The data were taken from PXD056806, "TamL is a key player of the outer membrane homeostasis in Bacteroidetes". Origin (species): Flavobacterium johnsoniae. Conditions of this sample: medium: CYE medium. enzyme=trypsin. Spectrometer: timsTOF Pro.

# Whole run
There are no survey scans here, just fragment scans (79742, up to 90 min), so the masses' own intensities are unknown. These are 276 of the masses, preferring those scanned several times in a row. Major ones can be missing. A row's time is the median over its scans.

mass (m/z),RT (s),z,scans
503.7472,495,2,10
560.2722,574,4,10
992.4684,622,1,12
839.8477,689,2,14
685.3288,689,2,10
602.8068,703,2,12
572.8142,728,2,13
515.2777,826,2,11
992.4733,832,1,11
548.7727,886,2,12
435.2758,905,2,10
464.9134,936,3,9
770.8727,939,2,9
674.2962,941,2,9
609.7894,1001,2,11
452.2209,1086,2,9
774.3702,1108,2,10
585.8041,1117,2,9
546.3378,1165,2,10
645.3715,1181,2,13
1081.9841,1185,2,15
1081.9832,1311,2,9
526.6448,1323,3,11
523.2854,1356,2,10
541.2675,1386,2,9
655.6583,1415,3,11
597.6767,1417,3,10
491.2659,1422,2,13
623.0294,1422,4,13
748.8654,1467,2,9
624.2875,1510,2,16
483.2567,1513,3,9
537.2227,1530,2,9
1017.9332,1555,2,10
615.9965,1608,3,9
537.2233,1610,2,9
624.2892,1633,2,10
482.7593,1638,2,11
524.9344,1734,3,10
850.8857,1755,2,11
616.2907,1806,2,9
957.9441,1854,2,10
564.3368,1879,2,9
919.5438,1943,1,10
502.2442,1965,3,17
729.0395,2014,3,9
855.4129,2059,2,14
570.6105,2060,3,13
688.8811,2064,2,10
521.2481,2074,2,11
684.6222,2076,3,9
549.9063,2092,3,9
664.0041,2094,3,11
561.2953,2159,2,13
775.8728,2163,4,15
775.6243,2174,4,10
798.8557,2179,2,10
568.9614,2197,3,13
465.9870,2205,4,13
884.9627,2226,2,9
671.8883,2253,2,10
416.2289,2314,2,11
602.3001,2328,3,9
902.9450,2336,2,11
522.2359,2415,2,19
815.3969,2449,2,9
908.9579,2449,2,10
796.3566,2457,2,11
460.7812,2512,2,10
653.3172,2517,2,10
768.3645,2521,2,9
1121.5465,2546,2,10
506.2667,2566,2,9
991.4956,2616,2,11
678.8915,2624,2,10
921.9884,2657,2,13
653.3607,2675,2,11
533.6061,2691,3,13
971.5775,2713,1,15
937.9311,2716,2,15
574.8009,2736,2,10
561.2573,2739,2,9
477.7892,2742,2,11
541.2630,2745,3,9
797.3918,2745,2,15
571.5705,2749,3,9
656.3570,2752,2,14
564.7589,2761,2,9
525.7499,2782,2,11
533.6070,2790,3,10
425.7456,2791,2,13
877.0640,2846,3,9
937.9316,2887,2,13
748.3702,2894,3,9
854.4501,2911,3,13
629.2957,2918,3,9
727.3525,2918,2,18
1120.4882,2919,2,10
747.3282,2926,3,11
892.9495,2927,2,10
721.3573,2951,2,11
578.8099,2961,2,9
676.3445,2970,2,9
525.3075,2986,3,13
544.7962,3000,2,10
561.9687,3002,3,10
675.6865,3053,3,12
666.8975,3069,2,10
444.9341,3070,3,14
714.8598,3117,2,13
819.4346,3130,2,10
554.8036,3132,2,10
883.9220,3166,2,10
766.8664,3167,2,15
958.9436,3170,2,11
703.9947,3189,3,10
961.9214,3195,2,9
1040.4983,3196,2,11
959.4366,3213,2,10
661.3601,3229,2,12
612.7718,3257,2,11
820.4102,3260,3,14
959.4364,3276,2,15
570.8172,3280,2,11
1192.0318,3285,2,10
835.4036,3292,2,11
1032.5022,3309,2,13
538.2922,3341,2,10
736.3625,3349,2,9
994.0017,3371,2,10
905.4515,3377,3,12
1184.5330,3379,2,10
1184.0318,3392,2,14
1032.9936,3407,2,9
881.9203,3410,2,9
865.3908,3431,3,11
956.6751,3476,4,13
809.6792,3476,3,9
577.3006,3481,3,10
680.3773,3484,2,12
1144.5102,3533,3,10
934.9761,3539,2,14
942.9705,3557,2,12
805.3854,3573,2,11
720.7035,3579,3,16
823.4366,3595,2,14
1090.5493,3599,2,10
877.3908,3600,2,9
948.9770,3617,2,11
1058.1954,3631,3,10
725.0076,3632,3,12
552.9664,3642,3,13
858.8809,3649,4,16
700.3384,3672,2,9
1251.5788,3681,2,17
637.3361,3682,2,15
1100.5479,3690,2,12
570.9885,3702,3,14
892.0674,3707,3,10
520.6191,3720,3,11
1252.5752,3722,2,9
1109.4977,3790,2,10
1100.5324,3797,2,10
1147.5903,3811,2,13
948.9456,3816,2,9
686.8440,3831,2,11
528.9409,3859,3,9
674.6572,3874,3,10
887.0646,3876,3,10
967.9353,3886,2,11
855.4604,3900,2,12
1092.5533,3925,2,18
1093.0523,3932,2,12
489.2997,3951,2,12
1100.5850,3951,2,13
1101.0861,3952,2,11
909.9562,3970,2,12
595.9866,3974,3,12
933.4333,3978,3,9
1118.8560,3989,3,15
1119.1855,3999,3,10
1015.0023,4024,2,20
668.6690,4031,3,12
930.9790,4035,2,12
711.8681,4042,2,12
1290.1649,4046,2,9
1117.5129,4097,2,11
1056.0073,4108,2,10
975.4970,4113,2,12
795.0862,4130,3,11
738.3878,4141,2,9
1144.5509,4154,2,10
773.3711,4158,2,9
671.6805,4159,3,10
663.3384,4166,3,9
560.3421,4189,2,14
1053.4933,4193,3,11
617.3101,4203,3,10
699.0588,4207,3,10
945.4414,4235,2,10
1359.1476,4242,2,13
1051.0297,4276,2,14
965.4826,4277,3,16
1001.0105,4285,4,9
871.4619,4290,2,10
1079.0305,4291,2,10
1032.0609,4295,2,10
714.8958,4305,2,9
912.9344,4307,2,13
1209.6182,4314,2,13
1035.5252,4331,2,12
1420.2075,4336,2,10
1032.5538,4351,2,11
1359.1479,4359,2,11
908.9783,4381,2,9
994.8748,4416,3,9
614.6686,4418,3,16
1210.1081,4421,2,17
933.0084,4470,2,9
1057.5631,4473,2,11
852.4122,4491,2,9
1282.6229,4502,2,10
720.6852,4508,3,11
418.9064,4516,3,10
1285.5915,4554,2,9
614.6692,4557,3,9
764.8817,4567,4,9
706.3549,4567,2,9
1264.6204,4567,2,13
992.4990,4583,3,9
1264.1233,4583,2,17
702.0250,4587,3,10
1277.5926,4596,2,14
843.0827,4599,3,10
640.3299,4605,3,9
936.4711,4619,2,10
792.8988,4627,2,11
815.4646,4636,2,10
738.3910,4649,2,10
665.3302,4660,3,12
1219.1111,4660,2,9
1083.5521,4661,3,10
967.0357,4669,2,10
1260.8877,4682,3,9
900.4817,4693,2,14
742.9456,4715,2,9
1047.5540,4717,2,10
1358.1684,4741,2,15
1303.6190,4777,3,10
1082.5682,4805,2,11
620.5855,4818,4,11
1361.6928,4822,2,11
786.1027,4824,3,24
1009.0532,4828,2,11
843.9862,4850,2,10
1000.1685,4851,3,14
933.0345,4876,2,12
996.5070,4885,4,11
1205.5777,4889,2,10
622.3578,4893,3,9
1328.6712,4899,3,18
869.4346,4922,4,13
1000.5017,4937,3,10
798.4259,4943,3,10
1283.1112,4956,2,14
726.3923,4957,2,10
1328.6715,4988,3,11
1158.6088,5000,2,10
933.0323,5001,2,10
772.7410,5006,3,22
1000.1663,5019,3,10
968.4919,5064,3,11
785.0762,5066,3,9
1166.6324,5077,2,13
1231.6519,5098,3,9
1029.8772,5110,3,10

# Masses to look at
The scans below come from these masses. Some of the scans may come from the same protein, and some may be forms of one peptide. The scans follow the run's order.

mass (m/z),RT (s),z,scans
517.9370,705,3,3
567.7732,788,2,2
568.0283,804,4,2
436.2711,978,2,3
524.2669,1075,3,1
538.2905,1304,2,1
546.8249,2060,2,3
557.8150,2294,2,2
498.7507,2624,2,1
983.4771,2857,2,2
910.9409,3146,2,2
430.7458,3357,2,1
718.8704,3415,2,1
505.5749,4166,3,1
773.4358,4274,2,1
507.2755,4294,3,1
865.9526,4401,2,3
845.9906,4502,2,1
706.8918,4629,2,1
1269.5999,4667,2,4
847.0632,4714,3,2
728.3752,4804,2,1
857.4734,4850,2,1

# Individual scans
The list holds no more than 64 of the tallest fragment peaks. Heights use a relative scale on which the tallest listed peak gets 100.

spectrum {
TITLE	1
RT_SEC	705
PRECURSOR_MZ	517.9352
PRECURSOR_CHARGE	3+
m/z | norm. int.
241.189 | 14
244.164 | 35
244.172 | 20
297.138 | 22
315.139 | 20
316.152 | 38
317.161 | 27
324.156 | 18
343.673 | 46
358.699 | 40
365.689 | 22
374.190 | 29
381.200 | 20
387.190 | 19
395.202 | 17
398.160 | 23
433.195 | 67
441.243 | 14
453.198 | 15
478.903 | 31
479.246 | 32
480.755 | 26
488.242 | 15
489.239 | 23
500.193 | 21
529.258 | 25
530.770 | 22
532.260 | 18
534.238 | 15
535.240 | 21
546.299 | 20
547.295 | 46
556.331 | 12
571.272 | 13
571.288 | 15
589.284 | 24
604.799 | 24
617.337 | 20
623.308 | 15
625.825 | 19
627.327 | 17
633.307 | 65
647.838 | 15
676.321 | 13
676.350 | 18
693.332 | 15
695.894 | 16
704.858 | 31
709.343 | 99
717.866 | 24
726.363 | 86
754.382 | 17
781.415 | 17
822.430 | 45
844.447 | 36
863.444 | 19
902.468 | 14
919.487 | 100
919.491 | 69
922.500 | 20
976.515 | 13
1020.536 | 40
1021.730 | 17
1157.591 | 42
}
Ion assignments: 244.164 y2, 709.343 y6, 822.430 y7, 919.487 y8, 1020.536 y9, 1157.591 y10, 647.838 y11++, 676.350 y12++, 395.202 b4, 532.260 b5, 633.307 b6, 317.161 b6++, 365.689 b7++, 441.243 y4-H2O, 529.258 y5-NH3, 902.468 y8-NH3, 717.866 y13-H2O++, 433.195 int(TGHH)
Top hit: VTGHHTPLYSTNPK
Estimated confidence: secure
Next best: none
Source protein: chitinase (Fjoh_4757, A5FAK7)

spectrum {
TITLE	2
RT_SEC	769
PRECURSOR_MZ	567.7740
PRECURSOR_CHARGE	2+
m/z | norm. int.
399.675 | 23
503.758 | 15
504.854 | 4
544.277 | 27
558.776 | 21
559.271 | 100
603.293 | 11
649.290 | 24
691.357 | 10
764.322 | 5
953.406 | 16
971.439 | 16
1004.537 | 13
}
Ion assignments: 649.290 y5, 764.322 y6, 558.776 p-H2O++, 559.271 p-NH3++
Top hit: EIKDSNWDK
Estimated confidence: favoured
Next best: none
Source protein: GDP-L-fucose synthase (fcl, A5FN44), if the peptide is right

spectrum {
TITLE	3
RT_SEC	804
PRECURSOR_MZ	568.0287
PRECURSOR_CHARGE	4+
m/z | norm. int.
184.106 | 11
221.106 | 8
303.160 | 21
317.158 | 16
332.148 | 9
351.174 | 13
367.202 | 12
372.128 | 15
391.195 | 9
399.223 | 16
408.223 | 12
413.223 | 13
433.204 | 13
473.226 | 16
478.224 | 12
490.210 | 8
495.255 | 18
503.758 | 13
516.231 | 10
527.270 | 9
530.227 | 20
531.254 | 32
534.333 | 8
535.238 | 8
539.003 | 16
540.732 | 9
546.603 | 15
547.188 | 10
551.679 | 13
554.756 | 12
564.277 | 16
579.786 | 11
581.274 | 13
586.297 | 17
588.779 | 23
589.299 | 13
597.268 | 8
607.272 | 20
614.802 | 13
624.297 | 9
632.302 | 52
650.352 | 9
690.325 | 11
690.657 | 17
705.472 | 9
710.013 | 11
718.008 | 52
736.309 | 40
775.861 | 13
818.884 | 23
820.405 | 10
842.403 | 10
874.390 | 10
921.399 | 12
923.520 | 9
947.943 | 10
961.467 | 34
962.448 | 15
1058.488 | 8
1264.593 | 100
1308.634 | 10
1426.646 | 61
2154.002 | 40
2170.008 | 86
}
Compared with scan 1, the neutral mass is about 717.30 Da heavier. Shared peaks include that scan's b6++. Moved by the same mass: that scan's y2 to 961.467 (y8 here), y6 to 1426.646 (y12 here).
Ion assignments: 391.195 y3, 478.224 y4, 607.272 y5, 736.309 y6, 961.467 y8, 588.779 y10++, 632.302 y11++, 1426.646 y12, 818.884 y14++, 690.325 y18+++, 2170.008 y19, 317.158 b6++, 503.758 b9++, 1308.634 b12, 1058.488 y9-NH3, 413.223 b8-H2O++, 332.148 int(GHH), 473.226 int(HHTP), 690.657 y18+++ isotope
Top hit: VTGHHTPLYSTNPKEESTDR
Estimated confidence: secure
Next best: none
Source protein: chitinase (Fjoh_4757, A5FAK7)

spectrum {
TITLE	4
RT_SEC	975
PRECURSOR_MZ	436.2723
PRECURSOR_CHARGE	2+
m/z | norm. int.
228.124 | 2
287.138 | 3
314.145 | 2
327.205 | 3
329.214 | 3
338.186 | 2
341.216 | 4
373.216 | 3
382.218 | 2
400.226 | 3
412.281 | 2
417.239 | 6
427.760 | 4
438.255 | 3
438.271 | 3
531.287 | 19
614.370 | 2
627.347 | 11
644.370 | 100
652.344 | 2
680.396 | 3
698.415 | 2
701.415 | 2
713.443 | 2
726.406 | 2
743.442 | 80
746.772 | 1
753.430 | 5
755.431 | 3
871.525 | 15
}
Ion assignments: 417.239 y3, 531.287 y4, 644.370 y5, 743.442 y6, 287.138 y2-NH3, 400.226 y3-NH3, 627.347 y5-NH3, 726.406 y6-NH3, 438.271 b4-NH3, 680.396 b6-NH3, 427.760 p-NH3++, 327.205 int(VIN), 341.216 int(INL)
Top hit: KVINLER
Estimated confidence: secure
Next best: none
Source protein: Ribosomal RNA small subunit methyltransferase E (Fjoh_4594, A5FB28)

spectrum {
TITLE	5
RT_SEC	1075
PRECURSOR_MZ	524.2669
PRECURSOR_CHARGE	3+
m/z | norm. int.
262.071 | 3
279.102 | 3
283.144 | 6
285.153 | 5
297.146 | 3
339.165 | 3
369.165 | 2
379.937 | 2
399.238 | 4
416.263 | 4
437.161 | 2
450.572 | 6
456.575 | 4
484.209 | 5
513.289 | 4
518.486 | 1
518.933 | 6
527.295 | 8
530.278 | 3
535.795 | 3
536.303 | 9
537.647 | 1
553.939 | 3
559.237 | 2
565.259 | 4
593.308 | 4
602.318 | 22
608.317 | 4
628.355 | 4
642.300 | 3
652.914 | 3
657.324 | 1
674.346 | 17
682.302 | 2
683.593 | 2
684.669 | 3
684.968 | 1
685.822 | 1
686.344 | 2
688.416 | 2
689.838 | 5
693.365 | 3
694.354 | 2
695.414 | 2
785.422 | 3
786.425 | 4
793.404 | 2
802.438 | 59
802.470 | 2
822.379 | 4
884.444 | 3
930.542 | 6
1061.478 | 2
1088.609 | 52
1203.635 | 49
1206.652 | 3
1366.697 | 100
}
Ion assignments: 416.263 y3, 674.346 y5, 802.438 y6, 930.542 y7, 1088.609 y9, 1203.635 y10, 602.318 y10++, 1366.697 y11, 399.238 y3-NH3, 527.295 y4-H2O, 657.324 y5-NH3, 785.422 y6-NH3, 535.795 y9-H2O++, 593.308 y10-H2O++, 689.838 b12-H2O++
Top hit: GFYDGTKKEEIQR
Estimated confidence: secure
Next best: none
Source protein: Protein SCO1/2 (SAMN05444388_108137, A0A1M5RG84)

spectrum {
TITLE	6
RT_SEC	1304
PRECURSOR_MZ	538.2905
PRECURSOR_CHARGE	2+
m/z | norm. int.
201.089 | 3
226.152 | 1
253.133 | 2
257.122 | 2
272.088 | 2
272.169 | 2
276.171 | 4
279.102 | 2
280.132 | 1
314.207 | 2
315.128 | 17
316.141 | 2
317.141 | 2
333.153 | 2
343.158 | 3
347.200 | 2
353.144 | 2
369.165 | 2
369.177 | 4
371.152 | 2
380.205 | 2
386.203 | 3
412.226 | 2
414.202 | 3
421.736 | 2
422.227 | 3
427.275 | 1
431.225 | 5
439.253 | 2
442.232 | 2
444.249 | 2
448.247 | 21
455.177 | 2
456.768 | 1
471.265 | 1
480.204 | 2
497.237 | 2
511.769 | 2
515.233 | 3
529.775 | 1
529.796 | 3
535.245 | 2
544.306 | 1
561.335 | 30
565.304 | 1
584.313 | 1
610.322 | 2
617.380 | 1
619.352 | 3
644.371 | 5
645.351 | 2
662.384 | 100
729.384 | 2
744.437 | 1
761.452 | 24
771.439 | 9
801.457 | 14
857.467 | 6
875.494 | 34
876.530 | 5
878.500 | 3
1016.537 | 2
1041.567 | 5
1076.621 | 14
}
Ion assignments: 347.200 y3, 448.247 y4, 561.335 y5, 662.384 y6, 761.452 y7, 875.494 y8, 201.089 b2, 315.128 b3, 414.202 b4, 729.384 b7, 431.225 y4-NH3, 544.306 y5-NH3, 272.169 y5-H2O++, 644.371 y6-H2O, 645.351 y6-NH3, 744.437 y7-NH3, 857.467 y8-H2O, 497.237 b5-H2O, 610.322 b6-H2O, 386.203 a4, 529.775 p-NH3++, 314.207 int(VTL)
Top hit: AENVTLTTAR
Estimated confidence: secure
Next best: none
Source protein: Lipoprotein (SAMN05444388_105153, A0A1M5NWZ3)

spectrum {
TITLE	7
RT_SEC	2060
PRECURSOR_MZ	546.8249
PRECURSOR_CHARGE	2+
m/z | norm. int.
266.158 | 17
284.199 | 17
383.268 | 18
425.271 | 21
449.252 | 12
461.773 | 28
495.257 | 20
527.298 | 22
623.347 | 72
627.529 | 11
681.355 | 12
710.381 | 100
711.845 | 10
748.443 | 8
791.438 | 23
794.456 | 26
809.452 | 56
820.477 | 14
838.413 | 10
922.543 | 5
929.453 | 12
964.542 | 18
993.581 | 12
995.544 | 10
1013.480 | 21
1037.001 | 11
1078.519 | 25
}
Ion assignments: 623.347 y5, 710.381 y6, 809.452 y7, 922.543 y8, 461.773 y8++, 993.581 y9, 284.199 b3, 383.268 b4, 791.438 y7-H2O
Top hit: VAIVSPELHK
Estimated confidence: secure
Next best: none
Source protein: Phosphodiesterase (Fjoh_0351, A5FN29)

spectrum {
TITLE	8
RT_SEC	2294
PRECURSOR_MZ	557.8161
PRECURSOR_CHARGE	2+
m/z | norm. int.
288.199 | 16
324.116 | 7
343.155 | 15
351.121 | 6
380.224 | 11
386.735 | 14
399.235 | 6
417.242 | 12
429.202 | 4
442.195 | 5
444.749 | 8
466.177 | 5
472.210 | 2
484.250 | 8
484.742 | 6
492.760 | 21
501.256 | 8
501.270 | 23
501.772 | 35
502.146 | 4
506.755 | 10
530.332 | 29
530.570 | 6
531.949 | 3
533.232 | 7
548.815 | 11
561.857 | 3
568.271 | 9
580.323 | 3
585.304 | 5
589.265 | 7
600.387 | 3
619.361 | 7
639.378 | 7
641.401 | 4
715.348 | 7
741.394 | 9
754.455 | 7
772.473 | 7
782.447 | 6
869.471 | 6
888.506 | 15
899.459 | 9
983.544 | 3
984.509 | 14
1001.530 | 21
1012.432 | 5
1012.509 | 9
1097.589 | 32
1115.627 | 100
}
Ion assignments: 288.199 y2, 417.242 y3, 530.332 y4, 772.473 y6, 386.735 y6++, 1001.530 y8, 501.270 y8++, 343.155 b3, 585.304 b5, 399.235 y3-H2O, 641.401 y5-NH3, 754.455 y6-H2O, 869.471 y7-H2O, 983.544 y8-H2O, 984.509 y8-NH3, 492.760 y8-NH3++, 568.271 b5-NH3, 548.815 p-H2O++, 472.210 int(NDNK)
Top hit: INDNKIELR
Estimated confidence: uncertain
Next best: LNDNKIEIR (uncertain)
I/L variants: identical fragment masses.
Source protein: Lipoprotein (SAMN05444388_105153, A0A1M5NWZ3)

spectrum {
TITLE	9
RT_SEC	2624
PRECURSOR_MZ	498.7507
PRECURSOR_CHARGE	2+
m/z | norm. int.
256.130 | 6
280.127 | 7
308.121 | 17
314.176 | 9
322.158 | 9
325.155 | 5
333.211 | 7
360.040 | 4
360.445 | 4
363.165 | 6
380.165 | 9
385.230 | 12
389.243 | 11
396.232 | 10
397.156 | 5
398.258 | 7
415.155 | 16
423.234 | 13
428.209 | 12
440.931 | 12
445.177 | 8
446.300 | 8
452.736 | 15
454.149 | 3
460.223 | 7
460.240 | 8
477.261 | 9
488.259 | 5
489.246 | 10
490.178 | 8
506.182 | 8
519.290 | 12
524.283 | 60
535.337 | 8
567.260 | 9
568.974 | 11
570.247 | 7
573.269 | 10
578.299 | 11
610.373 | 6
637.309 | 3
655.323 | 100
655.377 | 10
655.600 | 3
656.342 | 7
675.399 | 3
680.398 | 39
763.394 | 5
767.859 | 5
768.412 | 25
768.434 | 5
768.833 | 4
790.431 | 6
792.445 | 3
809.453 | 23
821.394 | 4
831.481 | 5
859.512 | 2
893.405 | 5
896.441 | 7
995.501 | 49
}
Ion assignments: 423.234 y3, 524.283 y4, 655.323 y5, 768.412 y6, 637.309 y5-H2O, 325.155 b3-NH3, 380.165 int(MTF), 460.223 int(NLMT)
Top hit: NNLMTFTR
Estimated confidence: secure
Next best: none
Source protein: Phosphodiesterase (Fjoh_0351, A5FN29)

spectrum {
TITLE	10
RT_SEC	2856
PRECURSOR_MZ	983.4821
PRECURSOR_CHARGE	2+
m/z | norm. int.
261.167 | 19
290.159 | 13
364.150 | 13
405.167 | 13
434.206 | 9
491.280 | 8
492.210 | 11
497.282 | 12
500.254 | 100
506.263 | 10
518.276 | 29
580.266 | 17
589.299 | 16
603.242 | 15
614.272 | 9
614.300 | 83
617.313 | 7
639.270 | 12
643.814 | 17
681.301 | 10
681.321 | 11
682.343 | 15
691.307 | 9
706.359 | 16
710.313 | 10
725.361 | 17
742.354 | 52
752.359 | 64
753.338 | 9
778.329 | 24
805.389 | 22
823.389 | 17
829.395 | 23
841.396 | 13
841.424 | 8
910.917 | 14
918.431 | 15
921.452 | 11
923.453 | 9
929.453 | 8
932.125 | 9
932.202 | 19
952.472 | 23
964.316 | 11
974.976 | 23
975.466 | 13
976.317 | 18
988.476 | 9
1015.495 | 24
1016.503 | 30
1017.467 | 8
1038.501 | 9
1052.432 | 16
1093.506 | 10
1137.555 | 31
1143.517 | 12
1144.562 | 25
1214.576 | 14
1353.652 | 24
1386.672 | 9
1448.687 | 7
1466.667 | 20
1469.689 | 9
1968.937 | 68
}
Ion assignments: 500.254 y4, 614.300 y5, 742.354 y7, 829.395 y8, 1015.495 y10, 1214.576 y12, 1448.687 y14, 681.321 b6, 752.359 b7, 823.389 b8, 1038.501 b10, 1137.555 b11, 1466.667 b15, 918.431 y18-NH3++, 805.389 b8-H2O, 974.976 p-NH3++, 364.150 int(EYA), 1016.503 y10 isotope
Top hit: IFAGEYAAQSVSGANPNNR
Estimated confidence: probable
Next best: none
Source protein: non-reducing end alpha-L-arabinofuranosidase (Fjoh_3113, A5FF88)

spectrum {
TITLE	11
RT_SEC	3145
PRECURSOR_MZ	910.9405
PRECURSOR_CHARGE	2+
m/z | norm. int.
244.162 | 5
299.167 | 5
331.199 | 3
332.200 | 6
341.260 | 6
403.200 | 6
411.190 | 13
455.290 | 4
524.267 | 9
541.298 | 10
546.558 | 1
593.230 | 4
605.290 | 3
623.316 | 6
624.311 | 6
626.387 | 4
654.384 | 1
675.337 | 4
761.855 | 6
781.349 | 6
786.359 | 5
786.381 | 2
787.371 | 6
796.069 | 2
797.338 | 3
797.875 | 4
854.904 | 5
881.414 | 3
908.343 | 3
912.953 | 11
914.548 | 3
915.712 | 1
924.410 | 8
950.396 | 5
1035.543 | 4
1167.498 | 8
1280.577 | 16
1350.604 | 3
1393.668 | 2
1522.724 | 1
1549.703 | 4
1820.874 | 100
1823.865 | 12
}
Ion assignments: 244.162 y2, 331.199 y3, 623.316 y5, 786.359 y6, 1167.498 y9, 1280.577 y10, 1393.668 y11, 1522.724 y12, 761.855 y12++, 299.167 b3, 541.298 b5, 654.384 b6, 605.290 y5-H2O, 411.190 b4-NH3, 524.267 b5-NH3, 881.414 b8-NH3, 626.387 a6, 1820.874 p
Top hit: LNAELIDEHYYESPK
Estimated confidence: secure
Next best: none
Source protein: non-reducing end alpha-L-arabinofuranosidase (Fjoh_3113, A5FF88)

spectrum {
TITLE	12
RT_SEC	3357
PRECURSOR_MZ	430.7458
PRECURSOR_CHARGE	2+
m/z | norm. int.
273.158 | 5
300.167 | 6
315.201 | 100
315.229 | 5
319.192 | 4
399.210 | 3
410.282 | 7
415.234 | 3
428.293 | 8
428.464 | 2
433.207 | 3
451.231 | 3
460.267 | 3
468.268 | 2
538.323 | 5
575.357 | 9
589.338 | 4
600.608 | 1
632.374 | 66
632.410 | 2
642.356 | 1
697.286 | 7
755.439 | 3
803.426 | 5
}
Ion assignments: 315.201 y3, 428.293 y4, 575.357 y5, 632.374 y6, 433.207 b4, 415.234 int(GFIP)
Top hit: DLGFIPAK
Estimated confidence: secure
Next best: none
Source protein: Outer membrane protein beta-barrel domain-containing protein (SAMN05444388_102608, A0A1M6WKS6)

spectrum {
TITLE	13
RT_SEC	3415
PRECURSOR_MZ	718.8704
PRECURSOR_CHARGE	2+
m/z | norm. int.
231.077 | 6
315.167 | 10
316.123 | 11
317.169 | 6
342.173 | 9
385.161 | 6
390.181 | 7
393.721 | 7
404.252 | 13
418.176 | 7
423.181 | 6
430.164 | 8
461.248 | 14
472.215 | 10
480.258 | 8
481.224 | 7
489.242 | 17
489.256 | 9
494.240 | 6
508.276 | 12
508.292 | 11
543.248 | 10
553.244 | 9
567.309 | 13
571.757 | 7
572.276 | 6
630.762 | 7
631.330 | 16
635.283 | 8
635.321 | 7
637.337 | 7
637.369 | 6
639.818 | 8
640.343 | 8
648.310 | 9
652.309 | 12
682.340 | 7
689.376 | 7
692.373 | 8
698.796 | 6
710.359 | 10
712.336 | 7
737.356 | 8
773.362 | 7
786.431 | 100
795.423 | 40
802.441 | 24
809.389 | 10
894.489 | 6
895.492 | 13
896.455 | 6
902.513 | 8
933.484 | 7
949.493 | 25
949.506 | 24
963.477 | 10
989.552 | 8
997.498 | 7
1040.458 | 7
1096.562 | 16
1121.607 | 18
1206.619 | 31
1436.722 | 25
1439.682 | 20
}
Ion assignments: 404.252 y4, 567.309 y5, 682.340 y6, 795.423 y7, 894.489 y8, 1121.607 y10, 316.123 b3, 430.164 b4, 543.248 b5, 989.552 y9-H2O, 710.359 p-NH3++, 1436.722 p
Top hit: NNSNLVLDYGISK
Estimated confidence: secure
Next best: none
Source protein: Bacterial surface antigen (D15) domain-containing protein (SAMN05444388_102571, A0A1M5JK11)
Probable co-eluting peptide: VNQFYPDITVNK (2+), giving 342.173 b3, 489.242 b4, 652.309 b5, 689.376 y6, 786.431 y7, 949.493 y8, 1096.562 y9

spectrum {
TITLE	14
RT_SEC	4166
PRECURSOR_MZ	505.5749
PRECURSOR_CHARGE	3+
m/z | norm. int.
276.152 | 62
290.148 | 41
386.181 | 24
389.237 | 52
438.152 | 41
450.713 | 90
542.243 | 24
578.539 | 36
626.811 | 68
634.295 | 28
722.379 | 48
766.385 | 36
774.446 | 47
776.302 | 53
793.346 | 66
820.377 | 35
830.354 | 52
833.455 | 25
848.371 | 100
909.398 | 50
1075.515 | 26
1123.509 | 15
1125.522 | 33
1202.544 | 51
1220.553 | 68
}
Ion assignments: 276.152 y2, 389.237 y3, 722.379 y5, 793.346 b6, 626.811 y9-NH3++, 776.302 b6-NH3, 386.181 int(NDR)
Top hit: MNDRFEWFLEK
Estimated confidence: probable
Next best: none
Source protein: Ribosomal RNA small subunit methyltransferase E (Fjoh_4594, A5FB28)

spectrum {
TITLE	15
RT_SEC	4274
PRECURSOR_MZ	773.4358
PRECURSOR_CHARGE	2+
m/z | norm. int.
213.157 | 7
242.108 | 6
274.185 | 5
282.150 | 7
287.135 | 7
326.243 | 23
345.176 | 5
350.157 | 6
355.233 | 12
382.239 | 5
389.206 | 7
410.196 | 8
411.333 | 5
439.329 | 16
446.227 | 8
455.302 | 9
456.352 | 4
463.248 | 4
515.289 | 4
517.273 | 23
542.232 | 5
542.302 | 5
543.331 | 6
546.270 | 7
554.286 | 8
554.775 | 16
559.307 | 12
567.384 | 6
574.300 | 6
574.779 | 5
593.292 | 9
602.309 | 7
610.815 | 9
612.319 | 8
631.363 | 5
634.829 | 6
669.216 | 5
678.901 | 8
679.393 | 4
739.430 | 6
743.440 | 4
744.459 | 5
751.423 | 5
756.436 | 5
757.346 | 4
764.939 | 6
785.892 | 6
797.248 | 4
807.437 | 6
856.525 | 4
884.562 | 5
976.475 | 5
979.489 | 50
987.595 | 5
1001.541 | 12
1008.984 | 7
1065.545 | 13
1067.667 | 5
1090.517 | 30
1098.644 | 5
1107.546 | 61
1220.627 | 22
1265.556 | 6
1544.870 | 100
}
Ion assignments: 807.437 y7, 979.489 y9, 1107.546 y10, 554.286 y10++, 1220.627 y11, 610.815 y11++, 213.157 b2, 326.243 b3, 439.329 b4, 567.384 b5, 739.430 b7, 1090.517 y10-NH3, 602.309 y11-NH3++, 411.333 a4, 287.135 int(NTA), 355.233 int(LLQ)
Top hit: VLLLQN[Deamidated]GNFNTAIK
Estimated confidence: favoured
Next best: none
Source protein: Type 9 secretion system plug protein N-terminal domain-containing protein (SAMN05444388_101146, A0A1M5FX00), if the peptide is right

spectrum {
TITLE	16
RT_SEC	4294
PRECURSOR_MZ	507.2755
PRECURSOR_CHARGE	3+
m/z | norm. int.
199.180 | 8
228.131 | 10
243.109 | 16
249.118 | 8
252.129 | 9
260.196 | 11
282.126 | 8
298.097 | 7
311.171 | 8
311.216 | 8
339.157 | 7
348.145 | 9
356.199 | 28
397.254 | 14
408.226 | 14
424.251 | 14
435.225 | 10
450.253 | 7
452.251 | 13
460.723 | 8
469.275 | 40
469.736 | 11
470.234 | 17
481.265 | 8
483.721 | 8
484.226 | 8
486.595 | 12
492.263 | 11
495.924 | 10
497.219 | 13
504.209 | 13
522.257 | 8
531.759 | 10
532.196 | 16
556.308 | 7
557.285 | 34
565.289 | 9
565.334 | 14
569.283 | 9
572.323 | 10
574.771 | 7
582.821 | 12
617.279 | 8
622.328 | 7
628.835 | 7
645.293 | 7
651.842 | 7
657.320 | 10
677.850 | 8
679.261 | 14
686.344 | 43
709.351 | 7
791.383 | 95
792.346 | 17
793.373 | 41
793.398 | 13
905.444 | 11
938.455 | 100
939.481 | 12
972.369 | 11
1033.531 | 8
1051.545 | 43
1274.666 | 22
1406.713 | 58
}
Ion assignments: 260.196 y2, 397.254 y3, 557.285 y4, 791.383 y6, 938.455 y7, 469.736 y7++, 1051.545 y8, 582.821 y9++, 1406.713 y11, 228.131 b2, 356.199 b3, 469.275 b4, 460.723 y7-H2O++, 1033.531 y8-H2O, 1274.666 y10-H2O, 452.251 b4-NH3, 565.334 b5-NH3, 243.109 int(NQ), 298.097 int(C[Carbamidomethyl]H), 532.196 int(SFC[Carbamidomethyl]H)
Top hit: LNQIIFSFC[Carbamidomethyl]HLK
Estimated confidence: secure
Next best: none
Source protein: chitinase (Fjoh_4757, A5FAK7)

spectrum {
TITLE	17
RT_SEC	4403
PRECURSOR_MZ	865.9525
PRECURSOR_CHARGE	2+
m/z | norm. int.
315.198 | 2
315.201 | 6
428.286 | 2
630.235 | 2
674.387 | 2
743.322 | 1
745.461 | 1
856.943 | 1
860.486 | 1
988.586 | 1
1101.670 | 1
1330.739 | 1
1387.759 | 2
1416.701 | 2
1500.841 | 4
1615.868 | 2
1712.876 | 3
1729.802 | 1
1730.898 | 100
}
Ion assignments: 315.201 y3, 428.286 y4, 745.461 y7, 860.486 y8, 988.586 y9, 1101.670 y10, 1330.739 y12, 1387.759 y13, 1500.841 y14, 1615.868 y15, 630.235 b6, 743.322 b7, 1416.701 b13, 856.943 p-H2O++, 1730.898 p
Top hit: DDLGNDIKDLGFIPAK
Estimated confidence: secure
Next best: none
Source protein: Outer membrane protein beta-barrel domain-containing protein (SAMN05444388_102608, A0A1M6WKS6)

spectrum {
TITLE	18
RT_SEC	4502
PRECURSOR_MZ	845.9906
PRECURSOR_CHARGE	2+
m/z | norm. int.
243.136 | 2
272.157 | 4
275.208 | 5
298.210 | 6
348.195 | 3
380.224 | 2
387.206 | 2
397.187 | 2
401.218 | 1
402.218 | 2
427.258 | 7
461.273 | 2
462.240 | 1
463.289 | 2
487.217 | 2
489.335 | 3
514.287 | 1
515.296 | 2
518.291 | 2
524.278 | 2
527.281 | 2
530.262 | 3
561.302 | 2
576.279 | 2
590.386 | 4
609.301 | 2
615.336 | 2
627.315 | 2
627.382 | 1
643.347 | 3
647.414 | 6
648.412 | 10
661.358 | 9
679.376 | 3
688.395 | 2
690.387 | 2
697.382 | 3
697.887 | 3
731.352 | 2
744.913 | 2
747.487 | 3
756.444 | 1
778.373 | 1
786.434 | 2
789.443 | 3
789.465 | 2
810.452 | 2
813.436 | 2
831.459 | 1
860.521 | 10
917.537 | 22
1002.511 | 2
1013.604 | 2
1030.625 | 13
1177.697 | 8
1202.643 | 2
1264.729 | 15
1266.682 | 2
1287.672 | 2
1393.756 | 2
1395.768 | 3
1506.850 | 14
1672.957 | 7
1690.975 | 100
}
Ion assignments: 275.208 y2, 489.335 y4, 590.386 y5, 647.414 y6, 860.521 y8, 917.537 y9, 1030.625 y10, 1177.697 y11, 1264.729 y12, 1393.756 y13, 697.382 y13++, 1506.850 y14, 789.443 y15++, 298.210 b3, 427.258 b4, 514.287 b5, 661.358 b6, 831.459 b8, 1202.643 b12, 1013.604 y10-NH3, 688.395 y13-H2O++, 744.913 y14-H2O++, 643.347 b6-H2O, 813.436 b8-H2O, 1690.975 p, 243.136 int(LE), 697.887 y13++ isotope
Top hit: LALESFLGNVGTTLKK
Estimated confidence: secure
Next best: none
Source protein: DNA-binding protein HU-beta (SAMN05444388_103121, A0A1M7DUC6)

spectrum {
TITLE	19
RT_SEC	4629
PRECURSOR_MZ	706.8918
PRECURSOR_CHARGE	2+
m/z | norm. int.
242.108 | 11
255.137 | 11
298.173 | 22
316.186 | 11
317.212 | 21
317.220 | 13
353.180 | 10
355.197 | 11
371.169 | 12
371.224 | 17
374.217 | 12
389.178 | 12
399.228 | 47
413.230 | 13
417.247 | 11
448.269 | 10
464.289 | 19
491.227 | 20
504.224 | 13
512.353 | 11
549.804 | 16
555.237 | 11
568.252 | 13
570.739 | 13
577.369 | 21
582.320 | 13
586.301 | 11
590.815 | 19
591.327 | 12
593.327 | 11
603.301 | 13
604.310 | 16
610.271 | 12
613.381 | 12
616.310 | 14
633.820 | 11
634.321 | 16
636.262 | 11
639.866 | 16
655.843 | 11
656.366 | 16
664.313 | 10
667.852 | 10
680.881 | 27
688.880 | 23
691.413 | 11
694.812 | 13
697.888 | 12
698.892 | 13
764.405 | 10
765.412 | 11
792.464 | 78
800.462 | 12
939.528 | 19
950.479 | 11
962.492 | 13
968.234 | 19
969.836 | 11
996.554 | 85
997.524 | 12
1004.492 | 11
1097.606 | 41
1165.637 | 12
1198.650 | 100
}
Ion assignments: 317.220 y3, 464.289 y4, 577.369 y5, 691.413 y6, 792.464 y7, 939.528 y8, 996.554 y9, 1097.606 y10, 1198.650 y11, 656.366 y12++, 316.186 b3, 590.815 y11-H2O++, 298.173 b3-H2O, 399.228 b4-H2O, 697.888 p-H2O++
Top hit: TLTTGFTNLFLGK
Estimated confidence: secure
Next best: none
Source protein: Outer membrane protein beta-barrel domain-containing protein (SAMN05444388_102608, A0A1M6WKS6)

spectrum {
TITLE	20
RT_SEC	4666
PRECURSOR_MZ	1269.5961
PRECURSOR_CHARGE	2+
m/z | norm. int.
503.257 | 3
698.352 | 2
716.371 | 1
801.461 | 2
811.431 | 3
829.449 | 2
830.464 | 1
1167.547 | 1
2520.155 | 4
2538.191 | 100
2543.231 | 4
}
Ion assignments: 503.257 y5, 1167.547 y10, 716.371 b8, 829.449 b9, 698.352 b8-H2O, 811.431 b9-H2O, 801.461 a9, 2538.191 p
Top hit: LGFGLNGGIPTDNDYDWSLGGDVR
Estimated confidence: uncertain
Next best: none
Source protein: Outer membrane protein beta-barrel domain-containing protein (SAMN05444388_102608, A0A1M6WKS6), if the peptide is right

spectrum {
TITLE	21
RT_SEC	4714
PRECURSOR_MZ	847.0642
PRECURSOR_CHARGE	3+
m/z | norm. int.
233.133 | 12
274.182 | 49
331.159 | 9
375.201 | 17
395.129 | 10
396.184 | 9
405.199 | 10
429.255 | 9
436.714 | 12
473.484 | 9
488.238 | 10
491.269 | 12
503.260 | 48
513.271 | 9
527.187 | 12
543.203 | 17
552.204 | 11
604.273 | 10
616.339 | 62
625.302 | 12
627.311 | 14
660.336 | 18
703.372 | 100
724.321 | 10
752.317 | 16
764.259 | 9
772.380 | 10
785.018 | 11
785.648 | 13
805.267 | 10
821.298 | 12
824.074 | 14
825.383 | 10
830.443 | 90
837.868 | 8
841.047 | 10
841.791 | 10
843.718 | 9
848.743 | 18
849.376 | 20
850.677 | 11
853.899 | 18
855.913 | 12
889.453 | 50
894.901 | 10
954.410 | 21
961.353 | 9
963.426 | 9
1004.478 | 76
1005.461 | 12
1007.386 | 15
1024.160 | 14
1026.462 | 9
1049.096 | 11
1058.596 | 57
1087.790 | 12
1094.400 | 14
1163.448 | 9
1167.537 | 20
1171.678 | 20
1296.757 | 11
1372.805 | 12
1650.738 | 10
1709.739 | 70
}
Ion assignments: 274.182 y2, 503.260 y5, 616.339 y6, 703.372 y7, 889.453 y8, 1004.478 y9, 1167.537 y10, 1709.739 y15, 1026.462 y19++, 375.201 b4, 660.336 b7, 830.443 b9, 1650.738 b16, 436.714 y8-NH3++, 841.047 p-H2O+++, 543.203 int(PTDND)
Top hit: LGFGLN[Deamidated]GGIPTDNDYDWSLGGDVR
Estimated confidence: probable
Next best: none
Source protein: Outer membrane protein beta-barrel domain-containing protein (SAMN05444388_102608, A0A1M6WKS6)

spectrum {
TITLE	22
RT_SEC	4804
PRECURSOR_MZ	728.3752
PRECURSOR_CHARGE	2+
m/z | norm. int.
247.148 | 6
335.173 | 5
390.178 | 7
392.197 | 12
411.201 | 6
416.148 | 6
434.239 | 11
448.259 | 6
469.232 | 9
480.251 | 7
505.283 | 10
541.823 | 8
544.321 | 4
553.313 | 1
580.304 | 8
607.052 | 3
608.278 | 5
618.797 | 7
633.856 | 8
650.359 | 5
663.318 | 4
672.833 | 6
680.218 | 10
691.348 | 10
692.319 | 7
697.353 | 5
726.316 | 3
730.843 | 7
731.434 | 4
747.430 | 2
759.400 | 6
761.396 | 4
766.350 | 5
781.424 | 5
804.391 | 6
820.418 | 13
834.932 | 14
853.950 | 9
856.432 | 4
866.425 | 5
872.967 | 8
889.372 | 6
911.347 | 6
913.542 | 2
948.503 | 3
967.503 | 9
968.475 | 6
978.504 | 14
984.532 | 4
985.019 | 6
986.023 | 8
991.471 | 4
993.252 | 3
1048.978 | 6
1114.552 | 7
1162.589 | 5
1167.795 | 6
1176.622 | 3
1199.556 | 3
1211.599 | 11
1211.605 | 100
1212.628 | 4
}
Ion assignments: 820.418 y7, 967.503 y8, 1114.552 y9, 1211.605 y10, 663.318 y11-NH3++, 804.391 b6-H2O, 392.197 int(PFF)
Top hit: IMPFFWSEIASK
Estimated confidence: probable
Next best: none
Source protein: Metalloenzyme superfamily protein (SAMN05444388_10637, A0A1M5PSH9)

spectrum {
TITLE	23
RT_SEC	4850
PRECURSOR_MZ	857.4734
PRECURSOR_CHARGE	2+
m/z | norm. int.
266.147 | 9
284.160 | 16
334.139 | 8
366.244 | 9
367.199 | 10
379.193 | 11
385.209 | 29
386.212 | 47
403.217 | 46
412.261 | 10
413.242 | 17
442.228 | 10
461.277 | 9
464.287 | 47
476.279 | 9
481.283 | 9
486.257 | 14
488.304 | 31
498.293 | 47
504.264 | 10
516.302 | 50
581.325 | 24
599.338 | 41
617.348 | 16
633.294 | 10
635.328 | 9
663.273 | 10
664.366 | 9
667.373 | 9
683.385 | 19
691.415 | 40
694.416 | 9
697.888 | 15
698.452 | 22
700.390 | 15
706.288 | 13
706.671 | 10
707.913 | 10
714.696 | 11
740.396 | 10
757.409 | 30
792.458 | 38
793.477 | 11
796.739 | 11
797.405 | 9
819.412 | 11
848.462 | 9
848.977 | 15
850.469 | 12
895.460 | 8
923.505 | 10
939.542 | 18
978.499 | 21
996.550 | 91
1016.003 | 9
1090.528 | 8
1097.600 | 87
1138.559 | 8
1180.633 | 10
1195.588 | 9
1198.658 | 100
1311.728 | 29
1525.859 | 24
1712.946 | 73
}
Against scan 19, this peptide measures about 301.16 Da heavier. Recurring here: scan 19's y4, y6, y7, y8, y9, y10 and y11. Moved by the same mass: that scan's b3 to 617.348 (b6 here).
Ion assignments: 464.287 y4, 691.415 y6, 792.458 y7, 939.542 y8, 996.550 y9, 1097.600 y10, 1198.658 y11, 1311.728 y12, 1525.859 y14, 403.217 b4, 516.302 b5, 617.348 b6, 1180.633 y11-H2O, 697.888 y13-H2O++, 284.160 b3-H2O, 385.209 b4-H2O, 498.293 b5-H2O, 599.338 b6-H2O, 700.390 b7-H2O, 757.409 b8-H2O, 488.304 a5, 848.462 p-H2O++
Top hit: TSLTLTTGFTNLFLGK
Estimated confidence: secure
Next best: none
Source protein: Outer membrane protein beta-barrel domain-containing protein (SAMN05444388_102608, A0A1M6WKS6)

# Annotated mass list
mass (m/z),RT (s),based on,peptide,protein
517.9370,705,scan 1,VTGHHTPLYSTNPK,chitinase (A5FAK7)
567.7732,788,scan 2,EIKDSNWDK (uncertain),"fcl, if the peptide is right"
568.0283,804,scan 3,VTGHHTPLYSTNPKEESTDR,chitinase (A5FAK7)
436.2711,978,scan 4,KVINLER,Ribosomal RNA small subunit methyltransferase E (A5FB28)
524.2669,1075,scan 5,GFYDGTKKEEIQR,Protein SCO1/2 (A0A1M5RG84)
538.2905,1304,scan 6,AENVTLTTAR,Lipoprotein (A0A1M5NWZ3)
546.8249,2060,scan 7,VAIVSPELHK,Phosphodiesterase (A5FN29)
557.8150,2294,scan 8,INDNKIELR (I or L uncertain),Lipoprotein (A0A1M5NWZ3)
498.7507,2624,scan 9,NNLMTFTR,Phosphodiesterase (A5FN29)
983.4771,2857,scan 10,IFAGEYAAQSVSGANPNNR,non-reducing end alpha-L-arabinofuranosidase (A5FF88)
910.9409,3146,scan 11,LNAELIDEHYYESPK,non-reducing end alpha-L-arabinofuranosidase (A5FF88)
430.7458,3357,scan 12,DLGFIPAK,Outer membrane protein beta-barrel domain-containing protein (A0A1M6WKS6)
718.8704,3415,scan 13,NNSNLVLDYGISK,Bacterial surface antigen (D15) domain-containing protein (A0A1M5JK11)
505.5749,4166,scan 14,MNDRFEWFLEK,Ribosomal RNA small subunit methyltransferase E (A5FB28)
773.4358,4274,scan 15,VLLLQN[Deamidated]GNFNTAIK (uncertain),"Type 9 secretion system plug protein N-terminal domain-containing protein (A0A1M5FX00), if the peptide is right"
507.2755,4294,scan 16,LNQIIFSFC[Carbamidomethyl]HLK,chitinase (A5FAK7)
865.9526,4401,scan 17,DDLGNDIKDLGFIPAK,Outer membrane protein beta-barrel domain-containing protein (A0A1M6WKS6)
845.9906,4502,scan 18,LALESFLGNVGTTLKK,DNA-binding protein HU-beta (A0A1M7DUC6)
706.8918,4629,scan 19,TLTTGFTNLFLGK,Outer membrane protein beta-barrel domain-containing protein (A0A1M6WKS6)
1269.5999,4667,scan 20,LGFGLNGGIPTDNDYDWSLGGDVR (uncertain),"Outer membrane protein beta-barrel domain-containing protein (A0A1M6WKS6), if the peptide is right"
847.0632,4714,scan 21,LGFGLN[Deamidated]GGIPTDNDYDWSLGGDVR,Outer membrane protein beta-barrel domain-containing protein (A0A1M6WKS6)
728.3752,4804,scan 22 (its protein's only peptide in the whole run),IMPFFWSEIASK,Metalloenzyme superfamily protein (A0A1M5PSH9) (rests on one peptide)
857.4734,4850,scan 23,TSLTLTTGFTNLFLGK,Outer membrane protein beta-barrel domain-containing protein (A0A1M6WKS6)

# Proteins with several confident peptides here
- Scans 1, 3 and 16: 3 peptides of chitinase (Fjoh_4757, A5FAK7). These scans cover residues 48-59 and 214-233 of its 364 residues.
- Scans 4 and 14: 2 peptides of Ribosomal RNA small subunit methyltransferase E (Fjoh_4594, A5FB28). These scans cover residues 86-96 and 116-122 of its 235 residues.
- Scans 6 and 8: 2 peptides of Lipoprotein (SAMN05444388_105153, A0A1M5NWZ3). These scans cover residues 44-53 and 56-64 of its 135 residues.
- Scans 7 and 9: 2 peptides of Phosphodiesterase (Fjoh_0351, A5FN29). These scans cover residues 115-122 and 164-173 of its 209 residues.
- Scans 10 and 11: 2 peptides of non-reducing end alpha-L-arabinofuranosidase (Fjoh_3113, A5FF88). These scans cover residues 429-443 and 462-480 of its 661 residues.
- Scans 12, 17, 19, 21 and 23: 5 peptides of Outer membrane protein beta-barrel domain-containing protein (SAMN05444388_102608, A0A1M6WKS6). These scans cover residues 35-58 and 67-98 of its 171 residues. Scan 20 may belong here too.